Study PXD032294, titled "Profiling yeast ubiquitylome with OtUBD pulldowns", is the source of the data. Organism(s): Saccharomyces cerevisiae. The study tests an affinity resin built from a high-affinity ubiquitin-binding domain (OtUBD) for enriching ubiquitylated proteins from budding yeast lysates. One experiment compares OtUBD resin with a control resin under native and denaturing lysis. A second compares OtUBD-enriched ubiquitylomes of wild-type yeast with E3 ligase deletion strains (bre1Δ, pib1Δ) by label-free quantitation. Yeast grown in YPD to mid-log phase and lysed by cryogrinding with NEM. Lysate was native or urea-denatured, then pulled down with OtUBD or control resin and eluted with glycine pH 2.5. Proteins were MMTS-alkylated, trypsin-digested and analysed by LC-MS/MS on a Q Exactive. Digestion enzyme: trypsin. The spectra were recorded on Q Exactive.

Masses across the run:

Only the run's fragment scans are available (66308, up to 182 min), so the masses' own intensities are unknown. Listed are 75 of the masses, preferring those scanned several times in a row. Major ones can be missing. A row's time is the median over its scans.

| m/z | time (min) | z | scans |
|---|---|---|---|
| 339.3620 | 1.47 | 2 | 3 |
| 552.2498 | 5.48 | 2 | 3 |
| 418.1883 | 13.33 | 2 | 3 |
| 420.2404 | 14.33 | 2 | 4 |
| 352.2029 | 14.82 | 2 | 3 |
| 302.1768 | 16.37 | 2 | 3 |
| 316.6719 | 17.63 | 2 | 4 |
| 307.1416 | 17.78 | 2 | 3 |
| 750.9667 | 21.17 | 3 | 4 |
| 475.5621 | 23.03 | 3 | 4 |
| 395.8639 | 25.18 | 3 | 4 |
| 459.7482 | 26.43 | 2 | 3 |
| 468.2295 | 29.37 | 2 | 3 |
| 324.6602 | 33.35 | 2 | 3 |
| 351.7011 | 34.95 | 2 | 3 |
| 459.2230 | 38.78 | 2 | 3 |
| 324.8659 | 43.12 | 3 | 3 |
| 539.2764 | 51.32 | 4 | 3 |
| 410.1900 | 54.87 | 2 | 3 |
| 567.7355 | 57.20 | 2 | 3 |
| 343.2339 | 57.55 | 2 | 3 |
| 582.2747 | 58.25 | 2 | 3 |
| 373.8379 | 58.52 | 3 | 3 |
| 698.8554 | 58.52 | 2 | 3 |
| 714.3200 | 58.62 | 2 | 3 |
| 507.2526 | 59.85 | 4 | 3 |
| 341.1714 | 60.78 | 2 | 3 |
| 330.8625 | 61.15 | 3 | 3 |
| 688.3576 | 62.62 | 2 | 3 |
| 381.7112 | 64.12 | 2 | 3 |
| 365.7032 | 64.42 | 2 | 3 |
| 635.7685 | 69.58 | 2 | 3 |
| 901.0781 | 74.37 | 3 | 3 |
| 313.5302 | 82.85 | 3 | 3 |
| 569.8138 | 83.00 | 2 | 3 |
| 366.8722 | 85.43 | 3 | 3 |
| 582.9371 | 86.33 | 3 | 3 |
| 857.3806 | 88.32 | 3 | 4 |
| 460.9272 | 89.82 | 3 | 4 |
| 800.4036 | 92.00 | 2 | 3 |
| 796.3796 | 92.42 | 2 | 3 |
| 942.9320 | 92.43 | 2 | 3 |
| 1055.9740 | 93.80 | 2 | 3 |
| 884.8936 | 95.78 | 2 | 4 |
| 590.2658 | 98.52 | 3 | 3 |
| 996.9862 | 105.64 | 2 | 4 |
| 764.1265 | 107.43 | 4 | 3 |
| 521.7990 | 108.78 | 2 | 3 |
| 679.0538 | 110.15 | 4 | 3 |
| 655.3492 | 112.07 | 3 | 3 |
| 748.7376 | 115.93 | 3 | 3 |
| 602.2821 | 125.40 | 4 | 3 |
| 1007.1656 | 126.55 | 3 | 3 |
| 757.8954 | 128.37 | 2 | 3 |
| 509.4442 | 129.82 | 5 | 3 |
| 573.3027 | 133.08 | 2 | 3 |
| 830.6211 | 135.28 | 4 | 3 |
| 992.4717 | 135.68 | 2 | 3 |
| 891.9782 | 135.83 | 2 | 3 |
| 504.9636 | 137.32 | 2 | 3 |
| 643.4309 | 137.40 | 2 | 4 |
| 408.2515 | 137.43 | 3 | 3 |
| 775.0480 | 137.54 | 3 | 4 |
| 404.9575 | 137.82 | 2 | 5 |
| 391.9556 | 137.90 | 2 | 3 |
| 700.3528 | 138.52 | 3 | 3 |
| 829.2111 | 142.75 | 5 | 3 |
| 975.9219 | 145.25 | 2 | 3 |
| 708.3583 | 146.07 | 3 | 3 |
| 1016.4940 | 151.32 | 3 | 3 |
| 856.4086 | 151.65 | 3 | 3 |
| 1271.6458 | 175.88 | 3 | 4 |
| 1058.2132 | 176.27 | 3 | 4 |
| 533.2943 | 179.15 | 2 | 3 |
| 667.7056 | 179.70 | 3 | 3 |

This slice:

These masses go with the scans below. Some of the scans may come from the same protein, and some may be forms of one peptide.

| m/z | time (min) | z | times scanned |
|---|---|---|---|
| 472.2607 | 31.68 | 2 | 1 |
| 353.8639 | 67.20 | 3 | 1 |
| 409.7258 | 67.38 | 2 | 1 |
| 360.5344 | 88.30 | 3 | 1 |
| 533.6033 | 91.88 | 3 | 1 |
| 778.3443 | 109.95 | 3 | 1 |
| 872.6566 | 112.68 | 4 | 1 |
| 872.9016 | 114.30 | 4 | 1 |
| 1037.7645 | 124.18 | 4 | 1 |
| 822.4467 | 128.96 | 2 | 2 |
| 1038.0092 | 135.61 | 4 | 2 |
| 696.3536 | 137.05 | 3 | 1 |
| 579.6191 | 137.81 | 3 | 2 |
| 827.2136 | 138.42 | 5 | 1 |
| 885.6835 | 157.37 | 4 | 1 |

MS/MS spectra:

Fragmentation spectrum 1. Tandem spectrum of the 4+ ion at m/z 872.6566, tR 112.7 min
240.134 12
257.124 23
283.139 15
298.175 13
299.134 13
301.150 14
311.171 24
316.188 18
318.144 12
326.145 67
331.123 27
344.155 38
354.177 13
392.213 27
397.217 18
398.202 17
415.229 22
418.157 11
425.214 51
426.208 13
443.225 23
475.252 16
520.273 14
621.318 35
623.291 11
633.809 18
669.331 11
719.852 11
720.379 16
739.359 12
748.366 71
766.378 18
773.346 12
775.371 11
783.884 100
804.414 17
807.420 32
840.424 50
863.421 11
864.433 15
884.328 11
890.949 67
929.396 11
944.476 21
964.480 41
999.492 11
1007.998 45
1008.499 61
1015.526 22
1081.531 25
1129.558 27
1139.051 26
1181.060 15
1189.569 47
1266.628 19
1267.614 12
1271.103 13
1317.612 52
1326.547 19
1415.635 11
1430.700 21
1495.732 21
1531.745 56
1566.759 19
Candidate peptides:
* AANSVSQDSSYTDFSFTIAGTAHNAHSVTQSASK: secure, 99%
Fragment matches:
257.124,b3
283.139,int NSV-H2O
301.150,int NSV
326.145,b4-H2O
331.123,int SQD
344.155,b4
392.213,y4
415.229,a5
418.157,int SQDS
425.214,b5-H2O
443.225,b5
520.273,y5
621.318,y6
633.809,y12²⁺
669.331,y13²⁺
719.852,y14²⁺
739.359,y15-H2O²⁺
748.366,y15²⁺
773.346,b8
775.371,y16-NH3²⁺
783.884,y16²⁺
807.420,y8
840.424,y17²⁺
890.949,y18²⁺
929.396,b10-H2O
944.476,y9
964.480,y19²⁺
999.492,y20-NH3²⁺
1007.998,y20²⁺
1008.499,y20²⁺ M+1
1015.526,y10
1081.531,y21²⁺
1129.558,y11
1139.051,y22²⁺
1181.060,y23-NH3²⁺
1189.569,y23²⁺
1266.628,y12
1271.103,y24²⁺
1326.547,b13
1415.635,y27²⁺
1495.732,y15
1566.759,y16

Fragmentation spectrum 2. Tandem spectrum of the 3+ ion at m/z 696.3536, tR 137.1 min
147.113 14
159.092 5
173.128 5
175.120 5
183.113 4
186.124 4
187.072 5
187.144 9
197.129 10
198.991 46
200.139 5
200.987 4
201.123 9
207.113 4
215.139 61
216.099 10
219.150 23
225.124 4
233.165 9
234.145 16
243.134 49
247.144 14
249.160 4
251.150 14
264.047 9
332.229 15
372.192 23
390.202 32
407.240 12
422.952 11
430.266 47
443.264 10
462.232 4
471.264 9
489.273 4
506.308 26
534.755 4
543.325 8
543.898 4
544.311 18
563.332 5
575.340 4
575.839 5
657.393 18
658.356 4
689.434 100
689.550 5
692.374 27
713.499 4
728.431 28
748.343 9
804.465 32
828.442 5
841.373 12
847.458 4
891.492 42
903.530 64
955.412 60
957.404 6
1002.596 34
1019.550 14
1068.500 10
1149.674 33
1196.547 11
Candidate peptides:
* HLGVVGEC[Methylthio]NIQYALNPVSK: secure, 99%
Fragment matches:
147.113,y1
234.145,y2
251.150,b2
407.240,b4
430.266,y4
462.232,int YALN
506.308,b5
534.755,b10²⁺
544.311,y5
563.332,b6
657.393,y6
692.374,b7
728.431,y7
841.373,b8
891.492,y8
955.412,b9
1019.550,y9
1068.500,b10
1196.547,b11

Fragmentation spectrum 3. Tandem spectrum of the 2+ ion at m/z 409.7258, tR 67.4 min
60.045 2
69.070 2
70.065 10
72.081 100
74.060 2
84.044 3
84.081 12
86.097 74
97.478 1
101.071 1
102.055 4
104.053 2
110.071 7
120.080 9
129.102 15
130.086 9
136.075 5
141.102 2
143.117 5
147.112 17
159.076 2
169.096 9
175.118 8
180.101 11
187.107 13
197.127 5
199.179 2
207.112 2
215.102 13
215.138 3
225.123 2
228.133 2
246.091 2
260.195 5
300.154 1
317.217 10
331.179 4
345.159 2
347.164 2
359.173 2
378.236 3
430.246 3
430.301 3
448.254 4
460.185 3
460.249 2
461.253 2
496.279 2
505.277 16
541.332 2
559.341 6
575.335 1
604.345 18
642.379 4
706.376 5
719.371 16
Candidate peptides:
* VDVGMGIK: secure, 99%
Fragment matches:
72.081,imm. V
84.081,imm. K-NH3
86.097,imm. L/I
104.053,imm. M
129.102,y1-H2O
130.086,y1-NH3
147.112,y1
187.107,a2
215.102,b2
246.091,int GMG
260.195,y2
317.217,y3
345.159,int VGMG
359.173,int GMGI
430.246,y4-H2O
448.254,y4
505.277,y5
604.345,y6
719.371,y7

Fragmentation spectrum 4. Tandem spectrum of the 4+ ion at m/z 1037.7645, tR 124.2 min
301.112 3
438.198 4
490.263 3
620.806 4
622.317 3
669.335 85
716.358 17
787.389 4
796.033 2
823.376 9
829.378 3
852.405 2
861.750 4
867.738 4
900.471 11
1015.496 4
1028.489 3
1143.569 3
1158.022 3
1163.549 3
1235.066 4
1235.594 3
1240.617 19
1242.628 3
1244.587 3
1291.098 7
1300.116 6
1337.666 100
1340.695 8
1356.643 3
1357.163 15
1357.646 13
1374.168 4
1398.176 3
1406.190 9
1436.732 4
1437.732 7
Candidate peptides:
* NGELVM[Oxidation]HVVSEHVENAGVHSGDATLIVPPQDLAPETVDR: probable, 90%
Fragment matches:
301.112,b3
438.198,int PPQD
490.263,y4
620.806,y11²⁺
622.317,int PPQDLA
669.335,y12²⁺
716.358,y6
787.389,y7
829.378,b24³⁺
900.471,y8
1015.496,y9
1143.569,y10
1235.066,b24-NH3²⁺
1240.617,y11
1291.098,b25-H2O²⁺
1300.116,b25²⁺
1337.666,y12
1356.643,b26²⁺
1406.190,b27²⁺
1436.732,y13
1437.732,y13 M+1

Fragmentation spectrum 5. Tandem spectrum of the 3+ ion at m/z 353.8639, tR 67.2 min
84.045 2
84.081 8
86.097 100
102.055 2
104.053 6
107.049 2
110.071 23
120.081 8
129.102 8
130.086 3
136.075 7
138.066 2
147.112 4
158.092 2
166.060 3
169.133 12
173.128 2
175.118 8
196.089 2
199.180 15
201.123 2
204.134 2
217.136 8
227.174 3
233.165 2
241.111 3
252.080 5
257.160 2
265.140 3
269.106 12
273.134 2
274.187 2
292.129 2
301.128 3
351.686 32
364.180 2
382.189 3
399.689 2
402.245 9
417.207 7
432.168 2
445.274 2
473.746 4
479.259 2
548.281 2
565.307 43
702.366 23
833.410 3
Candidate peptides:
* LLMHYQVR: secure, 99%
Fragment matches:
84.045,imm. Q-NH3
86.097,imm. L/I
104.053,imm. M
110.071,imm. H
136.075,imm. Y
158.092,y1-NH3
175.118,y1
199.180,a2
227.174,b2
241.111,int MH-CO
257.160,y2-NH3
269.106,int MH
273.134,int HY-CO
274.187,y2
292.129,int YQ
301.128,int HY
351.686,y5²⁺
382.189,int LMH
402.245,y3
417.207,y6²⁺
432.168,int MHY
473.746,y7²⁺
548.281,y4-NH3
565.307,y4
702.366,y5
833.410,y6

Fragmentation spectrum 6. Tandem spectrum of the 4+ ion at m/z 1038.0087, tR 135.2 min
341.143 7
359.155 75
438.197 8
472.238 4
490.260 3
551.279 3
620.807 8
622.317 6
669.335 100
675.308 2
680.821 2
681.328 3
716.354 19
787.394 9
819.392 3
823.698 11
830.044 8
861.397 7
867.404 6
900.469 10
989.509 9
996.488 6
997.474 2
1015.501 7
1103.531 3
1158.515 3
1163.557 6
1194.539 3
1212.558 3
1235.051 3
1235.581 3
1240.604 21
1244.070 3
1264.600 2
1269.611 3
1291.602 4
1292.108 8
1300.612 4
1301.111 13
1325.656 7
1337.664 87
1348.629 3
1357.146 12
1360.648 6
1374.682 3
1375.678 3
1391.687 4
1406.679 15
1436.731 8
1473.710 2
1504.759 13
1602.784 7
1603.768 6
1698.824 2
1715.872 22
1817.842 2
Against scan 4, this peptide measures about 0.98 Da heavier. Recurring here: scan 4's y7, y8, y9, y11, y11²⁺, y12, y12²⁺ and y13. Moved by the same mass, divided by the ion's charge: that scan's b25²⁺ to 1300.612, b26²⁺ to 1357.146, b27²⁺ to 1406.679.
Candidate peptides:
* N[Deamidated]GELVM[Oxidation]HVVSEHVENAGVHSGDATLIVPPQDLAPETVDR: favoured, 70%
* something unlisted: outside chance, 30%
Fragment matches:
341.143,int PQD
438.197,int PPQD
490.260,y4
551.279,int PPQDL
620.807,y11²⁺
622.317,int PPQDLA
669.335,y12²⁺
675.308,b12²⁺
716.354,y6
787.394,y7
867.404,b25³⁺
900.469,y8
996.488,b9
1015.501,y9
1194.539,b11-H2O
1212.558,b11
1235.051,b24-H2O²⁺
1240.604,y11
1244.070,b24²⁺
1291.602,b25-H2O²⁺
1292.108,b25-H2O²⁺ M+1
1300.612,b25²⁺
1337.664,y12
1348.629,b26-NH3²⁺
1357.146,b26²⁺
1391.687,y27-H2O²⁺
1406.679,b27²⁺
1436.731,y13

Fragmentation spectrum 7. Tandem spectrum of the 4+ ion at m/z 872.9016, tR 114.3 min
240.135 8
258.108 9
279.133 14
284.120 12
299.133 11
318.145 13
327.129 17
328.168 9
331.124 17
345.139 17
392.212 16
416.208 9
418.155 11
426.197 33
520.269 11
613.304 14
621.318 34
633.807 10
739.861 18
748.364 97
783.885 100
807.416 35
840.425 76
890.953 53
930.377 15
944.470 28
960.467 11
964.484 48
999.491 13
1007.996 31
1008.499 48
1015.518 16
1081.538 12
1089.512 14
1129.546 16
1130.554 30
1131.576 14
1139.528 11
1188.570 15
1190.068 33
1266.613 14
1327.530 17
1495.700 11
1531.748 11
Compared with scan 1, the neutral mass is about 0.98 Da heavier. The peaks in common include that scan's y15, y15²⁺, y16²⁺, y17²⁺, y18²⁺, y19²⁺, y20²⁺ and y21²⁺. Moved by the same mass: that scan's b3 to 258.108, b4 to 345.139, b13 to 1327.530.
Candidate peptides:
* AAN[Deamidated]SVSQDSSYTDFSFTIAGTAHNAHSVTQSASK: probable, 95%
Fragment matches:
258.108,b3
327.129,b4-H2O
331.124,int SQD
345.139,b4
392.212,y4
418.155,int SQDS
426.197,b5-H2O
520.269,y5
621.318,y6
633.807,y12²⁺
739.861,y15-NH3²⁺
748.364,y15²⁺
783.885,y16²⁺
807.416,y8
840.425,y17²⁺
890.953,y18²⁺
930.377,b10-H2O
944.470,y9
964.484,y19²⁺
999.491,y20-NH3²⁺
1007.996,y20²⁺
1008.499,y20²⁺ M+1
1015.518,y10
1081.538,y21²⁺
1129.546,y11
1266.613,y12
1327.530,b13
1495.700,y15

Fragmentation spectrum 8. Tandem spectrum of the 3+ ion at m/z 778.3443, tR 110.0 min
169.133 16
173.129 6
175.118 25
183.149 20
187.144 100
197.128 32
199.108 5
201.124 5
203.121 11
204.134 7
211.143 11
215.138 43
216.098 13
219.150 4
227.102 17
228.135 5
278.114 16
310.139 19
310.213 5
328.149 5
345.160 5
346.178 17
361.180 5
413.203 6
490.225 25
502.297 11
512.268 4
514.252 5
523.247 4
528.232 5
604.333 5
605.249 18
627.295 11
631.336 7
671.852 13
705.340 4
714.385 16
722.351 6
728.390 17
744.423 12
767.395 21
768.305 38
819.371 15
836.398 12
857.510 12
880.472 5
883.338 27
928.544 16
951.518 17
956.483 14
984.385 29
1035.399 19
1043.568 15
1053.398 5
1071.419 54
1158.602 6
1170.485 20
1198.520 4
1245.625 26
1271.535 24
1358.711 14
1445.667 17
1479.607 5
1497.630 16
Candidate peptides:
* TIMVNYNPETVSTDYDEADR: secure, 99%
Fragment matches:
173.129,int TV-CO
175.118,y1
187.144,a2
197.128,b2-H2O
199.108,int PE-CO
201.124,int TV
215.138,b2
227.102,int PE
278.114,int NY
310.139,int PET-H2O
328.149,int PET
345.160,int MVN
346.178,b3
361.180,y3
490.225,y4
514.252,int PETVS
605.249,y5
722.351,b6
768.305,y6
819.371,b7-NH3
836.398,b7
883.338,y7
984.385,y8
1053.398,y9-H2O
1071.419,y9
1170.485,y10
1271.535,y11
1479.607,y13-H2O
1497.630,y13

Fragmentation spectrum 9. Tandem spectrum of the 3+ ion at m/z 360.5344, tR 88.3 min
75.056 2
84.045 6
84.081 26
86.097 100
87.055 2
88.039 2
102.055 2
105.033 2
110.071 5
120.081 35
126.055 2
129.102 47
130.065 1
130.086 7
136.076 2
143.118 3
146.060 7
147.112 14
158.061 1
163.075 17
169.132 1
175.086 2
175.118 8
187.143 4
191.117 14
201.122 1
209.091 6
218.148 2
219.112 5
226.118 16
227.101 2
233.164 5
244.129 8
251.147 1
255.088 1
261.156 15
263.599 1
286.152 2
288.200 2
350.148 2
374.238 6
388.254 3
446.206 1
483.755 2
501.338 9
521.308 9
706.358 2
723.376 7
Candidate peptides:
* IDKW[Oxidation]FLNK: probable, 90%
Fragment matches:
84.081,imm. K-NH3
86.097,imm. L/I
87.055,imm. N
88.039,imm. D
120.081,imm. F
129.102,y1-H2O
130.086,y1-NH3
147.112,y1
201.122,a2
244.129,y2-NH3
261.156,y2
350.148,int W[Oxidation]F
374.238,y3
446.206,int DKW[Oxidation]
483.755,y7²⁺
521.308,y4
706.358,b5
723.376,y5

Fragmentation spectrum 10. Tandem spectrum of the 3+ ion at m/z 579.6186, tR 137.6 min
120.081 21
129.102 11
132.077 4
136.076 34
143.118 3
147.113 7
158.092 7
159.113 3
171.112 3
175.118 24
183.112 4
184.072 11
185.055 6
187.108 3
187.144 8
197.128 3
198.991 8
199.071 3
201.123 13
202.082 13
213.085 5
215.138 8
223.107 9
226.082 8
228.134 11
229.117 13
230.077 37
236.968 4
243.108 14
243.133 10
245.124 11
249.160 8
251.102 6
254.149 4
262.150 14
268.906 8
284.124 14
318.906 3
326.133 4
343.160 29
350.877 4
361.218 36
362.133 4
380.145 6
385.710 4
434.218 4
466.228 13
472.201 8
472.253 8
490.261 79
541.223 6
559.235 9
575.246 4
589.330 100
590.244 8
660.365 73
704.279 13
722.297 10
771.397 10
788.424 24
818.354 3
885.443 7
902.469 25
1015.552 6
Candidate peptides:
* NDLESYLNQAVEVSR: secure, 99%
Fragment matches:
136.076,imm. Y
143.118,int AV-CO
158.092,y1-NH3
159.113,int VS-CO
171.112,int AV
175.118,y1
187.108,int VS
201.123,int DL-CO
202.082,a2
215.138,int LE-CO
223.107,int SY-CO
228.134,int LN
229.117,int DL
230.077,b2
243.108,int NQ
243.133,int LE
245.124,y2-NH3
251.102,int SY
262.150,y2
326.133,b3-NH3
343.160,b3
361.218,y3
362.133,int ESY-H2O
380.145,int ESY
385.710,y7-H2O²⁺
472.201,b4
472.253,y4-H2O
490.261,y4
541.223,b5-H2O
559.235,b5
589.330,y5
660.365,y6
722.297,b6
771.397,y7-NH3
788.424,y7
818.354,b7-NH3
885.443,y8-NH3
902.469,y8
1015.552,y9

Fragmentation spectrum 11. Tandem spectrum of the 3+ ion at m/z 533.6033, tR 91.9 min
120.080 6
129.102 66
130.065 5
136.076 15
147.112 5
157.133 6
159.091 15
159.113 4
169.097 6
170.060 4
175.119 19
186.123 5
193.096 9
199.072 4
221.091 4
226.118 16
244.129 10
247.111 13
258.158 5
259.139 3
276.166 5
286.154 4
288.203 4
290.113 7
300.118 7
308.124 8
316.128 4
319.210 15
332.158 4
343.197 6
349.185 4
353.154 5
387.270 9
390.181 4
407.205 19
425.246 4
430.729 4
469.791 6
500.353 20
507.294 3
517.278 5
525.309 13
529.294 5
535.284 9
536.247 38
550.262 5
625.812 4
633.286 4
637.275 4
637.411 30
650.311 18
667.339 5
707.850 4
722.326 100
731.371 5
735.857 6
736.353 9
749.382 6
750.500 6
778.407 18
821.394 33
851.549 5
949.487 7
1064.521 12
Candidate peptides:
* KGYSVDKVWEMTR: secure, 99%
Fragment matches:
136.076,imm. Y
159.091,imm. W
169.097,b2-NH3
175.119,y1
186.123,b2
193.096,int GY-CO
221.091,int GY
244.129,int DK
258.158,y2-H2O
259.139,y2-NH3
276.166,y2
286.154,int VW
290.113,int GYS-H2O
308.124,int GYS
316.128,int WE
332.158,b3-NH3
343.197,int VDK
349.185,b3
353.154,y5-NH3²⁺
390.181,y3-NH3
407.205,y3
430.729,b8-NH3²⁺
507.294,a5
517.278,b5-H2O
535.284,b5
536.247,y4
625.812,y10²⁺
633.286,b6-NH3
650.311,b6
722.326,y5
735.857,y12²⁺
736.353,y12²⁺ M+1
778.407,b7
821.394,y6
949.487,y7
1064.521,y8

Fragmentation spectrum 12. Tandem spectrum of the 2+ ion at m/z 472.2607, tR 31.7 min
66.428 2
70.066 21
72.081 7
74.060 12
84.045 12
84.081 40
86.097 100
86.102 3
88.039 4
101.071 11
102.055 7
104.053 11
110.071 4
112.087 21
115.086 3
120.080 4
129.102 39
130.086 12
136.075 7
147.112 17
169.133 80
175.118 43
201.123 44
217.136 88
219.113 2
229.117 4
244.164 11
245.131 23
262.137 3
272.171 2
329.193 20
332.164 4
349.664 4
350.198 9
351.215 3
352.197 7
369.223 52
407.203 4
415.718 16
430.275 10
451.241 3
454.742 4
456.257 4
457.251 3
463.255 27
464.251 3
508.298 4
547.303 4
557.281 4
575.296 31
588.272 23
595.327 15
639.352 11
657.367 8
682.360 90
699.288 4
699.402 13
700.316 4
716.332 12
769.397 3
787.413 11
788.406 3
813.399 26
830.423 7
Candidate peptides:
* LMSSRPPR: secure, 99%
Fragment matches:
70.066,imm. P
86.097,imm. L/I
104.053,imm. M
112.087,imm. R-NH3
175.118,y1
217.136,a2
245.131,b2
272.171,y2
332.164,b3
350.198,y6²⁺
351.215,y3-H2O
352.197,y3-NH3
369.223,y3
407.203,y7-NH3²⁺
415.718,y7²⁺
463.255,p-H2O²⁺
508.298,y4-NH3
547.303,a5
557.281,b5-H2O
575.296,b5
595.327,y5-NH3
682.360,y6-NH3
769.397,b7
813.399,y7-NH3
830.423,y7

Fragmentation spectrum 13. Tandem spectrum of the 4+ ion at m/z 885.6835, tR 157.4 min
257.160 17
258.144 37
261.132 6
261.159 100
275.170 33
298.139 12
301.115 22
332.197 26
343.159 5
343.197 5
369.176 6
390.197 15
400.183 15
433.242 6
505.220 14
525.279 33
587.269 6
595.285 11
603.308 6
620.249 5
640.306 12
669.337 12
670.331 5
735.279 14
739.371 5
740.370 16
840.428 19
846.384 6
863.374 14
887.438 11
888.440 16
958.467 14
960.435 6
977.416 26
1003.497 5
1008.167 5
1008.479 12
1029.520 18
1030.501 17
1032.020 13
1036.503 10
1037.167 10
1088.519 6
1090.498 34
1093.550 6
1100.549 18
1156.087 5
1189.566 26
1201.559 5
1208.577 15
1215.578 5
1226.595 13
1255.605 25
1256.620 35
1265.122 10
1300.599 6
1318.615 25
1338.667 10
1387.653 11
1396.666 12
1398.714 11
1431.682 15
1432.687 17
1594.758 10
Candidate peptides:
* LFATSGTADFLSEHGIAVQYLEVLNKDDDDQK: secure, 99%
Fragment matches:
257.160,y2-H2O
258.144,y2-NH3
261.159,b2
275.170,y2
332.197,b3
390.197,y3
433.242,b4
505.220,y4
595.285,y10²⁺
620.249,y5
669.337,y17³⁺
735.279,y6
846.384,b9-H2O
863.374,y7
977.416,y8
1003.497,y17²⁺
1032.020,y18²⁺
1036.503,y28³⁺
1090.498,y9
1100.549,y19²⁺
1189.566,y10
1208.577,y21²⁺
1256.620,y22-NH3²⁺
1265.122,y22²⁺
1300.599,y11-H2O
1318.615,y11
1338.667,y23²⁺
1387.653,y24-NH3²⁺
1431.682,y12
1432.687,y12 M+1
1594.758,y13

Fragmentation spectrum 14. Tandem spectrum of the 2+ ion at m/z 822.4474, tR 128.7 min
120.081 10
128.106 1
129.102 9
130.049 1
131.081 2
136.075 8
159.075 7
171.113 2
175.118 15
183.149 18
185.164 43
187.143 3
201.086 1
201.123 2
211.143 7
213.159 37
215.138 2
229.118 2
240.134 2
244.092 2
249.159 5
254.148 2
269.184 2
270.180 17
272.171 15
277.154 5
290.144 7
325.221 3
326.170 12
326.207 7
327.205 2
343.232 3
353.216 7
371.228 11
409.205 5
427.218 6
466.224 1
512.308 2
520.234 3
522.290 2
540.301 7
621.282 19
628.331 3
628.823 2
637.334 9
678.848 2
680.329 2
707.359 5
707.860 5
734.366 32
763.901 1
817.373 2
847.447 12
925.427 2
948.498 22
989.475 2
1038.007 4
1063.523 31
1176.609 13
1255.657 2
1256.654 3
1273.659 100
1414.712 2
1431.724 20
Candidate peptides:
* VLGTPIDTIITTEDR: secure, 99%
Fragment matches:
131.081,int GT-CO
159.075,int GT
171.113,int LG
175.118,y1
183.149,int PI-CO
185.164,a2
187.143,int TI-CO
201.123,int ID-CO
211.143,int PI
213.159,b2
215.138,int TI
229.118,int ID
270.180,b3
290.144,y2
326.170,int PID
343.232,a4
353.216,b4-H2O
371.228,b4
427.218,int TPID
520.234,y4
540.301,int PIDTI
621.282,y5
628.331,y11-H2O²⁺
628.823,y11-NH3²⁺
637.334,y11²⁺
678.848,y12-H2O²⁺
707.359,y13-H2O²⁺
707.860,y13-NH3²⁺
734.366,y6
763.901,y14-H2O²⁺
847.447,y7
948.498,y8
1063.523,y9
1176.609,y10
1255.657,y11-H2O
1256.654,y11-H2O M+1
1273.659,y11
1414.712,y13-NH3
1431.724,y13

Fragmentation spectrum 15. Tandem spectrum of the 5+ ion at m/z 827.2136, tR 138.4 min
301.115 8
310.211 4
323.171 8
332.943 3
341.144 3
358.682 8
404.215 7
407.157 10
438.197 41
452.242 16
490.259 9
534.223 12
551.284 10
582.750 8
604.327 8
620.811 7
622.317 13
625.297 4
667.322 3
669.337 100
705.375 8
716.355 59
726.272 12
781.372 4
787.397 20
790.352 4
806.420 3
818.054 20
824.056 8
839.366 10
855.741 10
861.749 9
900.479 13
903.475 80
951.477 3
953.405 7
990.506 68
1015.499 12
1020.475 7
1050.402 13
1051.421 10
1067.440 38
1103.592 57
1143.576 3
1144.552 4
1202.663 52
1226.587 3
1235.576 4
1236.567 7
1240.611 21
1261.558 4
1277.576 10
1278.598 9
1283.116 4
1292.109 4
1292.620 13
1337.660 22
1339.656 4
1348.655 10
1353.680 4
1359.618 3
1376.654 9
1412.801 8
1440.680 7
Relative to scan 4, the neutral mass is about 16.00 Da lighter. Recurring here: that scan's y7, y8, y9, y10, y11, y11²⁺, y12 and y12²⁺. Moved by the same mass, divided by the ion's charge: scan 4's b24³⁺ to 824.056, b25²⁺ to 1292.109, b26²⁺ to 1348.655.
Candidate peptides:
* NGELVMHVVSEHVENAGVHSGDATLIVPPQDLAPETVDR: probable, 90%
Fragment matches:
301.115,b3
310.211,int IVP
323.171,int PPQ
341.144,int PQD
358.682,y6²⁺
438.197,int PPQD
490.259,y4
551.284,int PPQDL
620.811,y11²⁺
622.317,int PPQDLA
669.337,y12²⁺
716.355,y6
781.372,b7
787.397,y7
824.056,b24³⁺
861.749,b25³⁺
900.479,y8
951.477,b18²⁺
1015.499,y9
1143.576,y10
1226.587,b24-H2O²⁺
1235.576,b24²⁺
1240.611,y11
1283.116,b25-H2O²⁺
1292.109,b25²⁺
1337.660,y12
1339.656,b26-H2O²⁺
1348.655,b26²⁺

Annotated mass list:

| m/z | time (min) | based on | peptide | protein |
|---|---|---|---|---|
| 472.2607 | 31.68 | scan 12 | LMSSRPPR | URA2 |
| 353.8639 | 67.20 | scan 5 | LLMHYQVR | URA2 |
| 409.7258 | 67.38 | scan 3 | VDVGMGIK | URA2 |
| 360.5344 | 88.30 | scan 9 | IDKW[Oxidation]FLNK | URA2 |
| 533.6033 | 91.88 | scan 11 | KGYSVDKVWEMTR | URA2 |
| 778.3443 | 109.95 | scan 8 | TIMVNYNPETVSTDYDEADR | URA2 |
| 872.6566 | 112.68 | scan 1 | AANSVSQDSSYTDFSFTIAGTAHNAHSVTQSASK | URA2 |
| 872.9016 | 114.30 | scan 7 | AAN[Deamidated]SVSQDSSYTDFSFTIAGTAHNAHSVTQSASK | URA2 |
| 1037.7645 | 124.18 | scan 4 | NGELVM[Oxidation]HVVSEHVENAGVHSGDATLIVPPQDLAPETVDR | URA2 |
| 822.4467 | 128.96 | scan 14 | VLGTPIDTIITTEDR | URA2 |
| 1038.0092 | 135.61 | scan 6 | N[Deamidated]GELVM[Oxidation]HVVSEHVENAGVHSGDATLIVPPQDLAPETVDR (uncertain) | URA2, if the peptide is right |
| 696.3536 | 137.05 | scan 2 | HLGVVGEC[Methylthio]NIQYALNPVSK | URA2 |
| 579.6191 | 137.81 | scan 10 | NDLESYLNQAVEVSR | URA2 |
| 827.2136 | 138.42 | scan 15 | NGELVMHVVSEHVENAGVHSGDATLIVPPQDLAPETVDR | URA2 |
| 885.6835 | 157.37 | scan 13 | LFATSGTADFLSEHGIAVQYLEVLNKDDDDQK | URA2 |

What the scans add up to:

- Scans 1, 2, 3, 4, 5, 7, 8, 9, 10, 11, 12, 13, 14 and 15: 12 peptides of Multifunctional protein URA2 (URA2, P07259). These scans cover residues 544-558, 701-719, 865-885, 1016-1035, 1152-1166, 1190-1228, 1390-1421, 1565-1598, 1734-1741, 1883-1890 and 2080-2087 of its 2214 residues. Scan 6 may belong here too.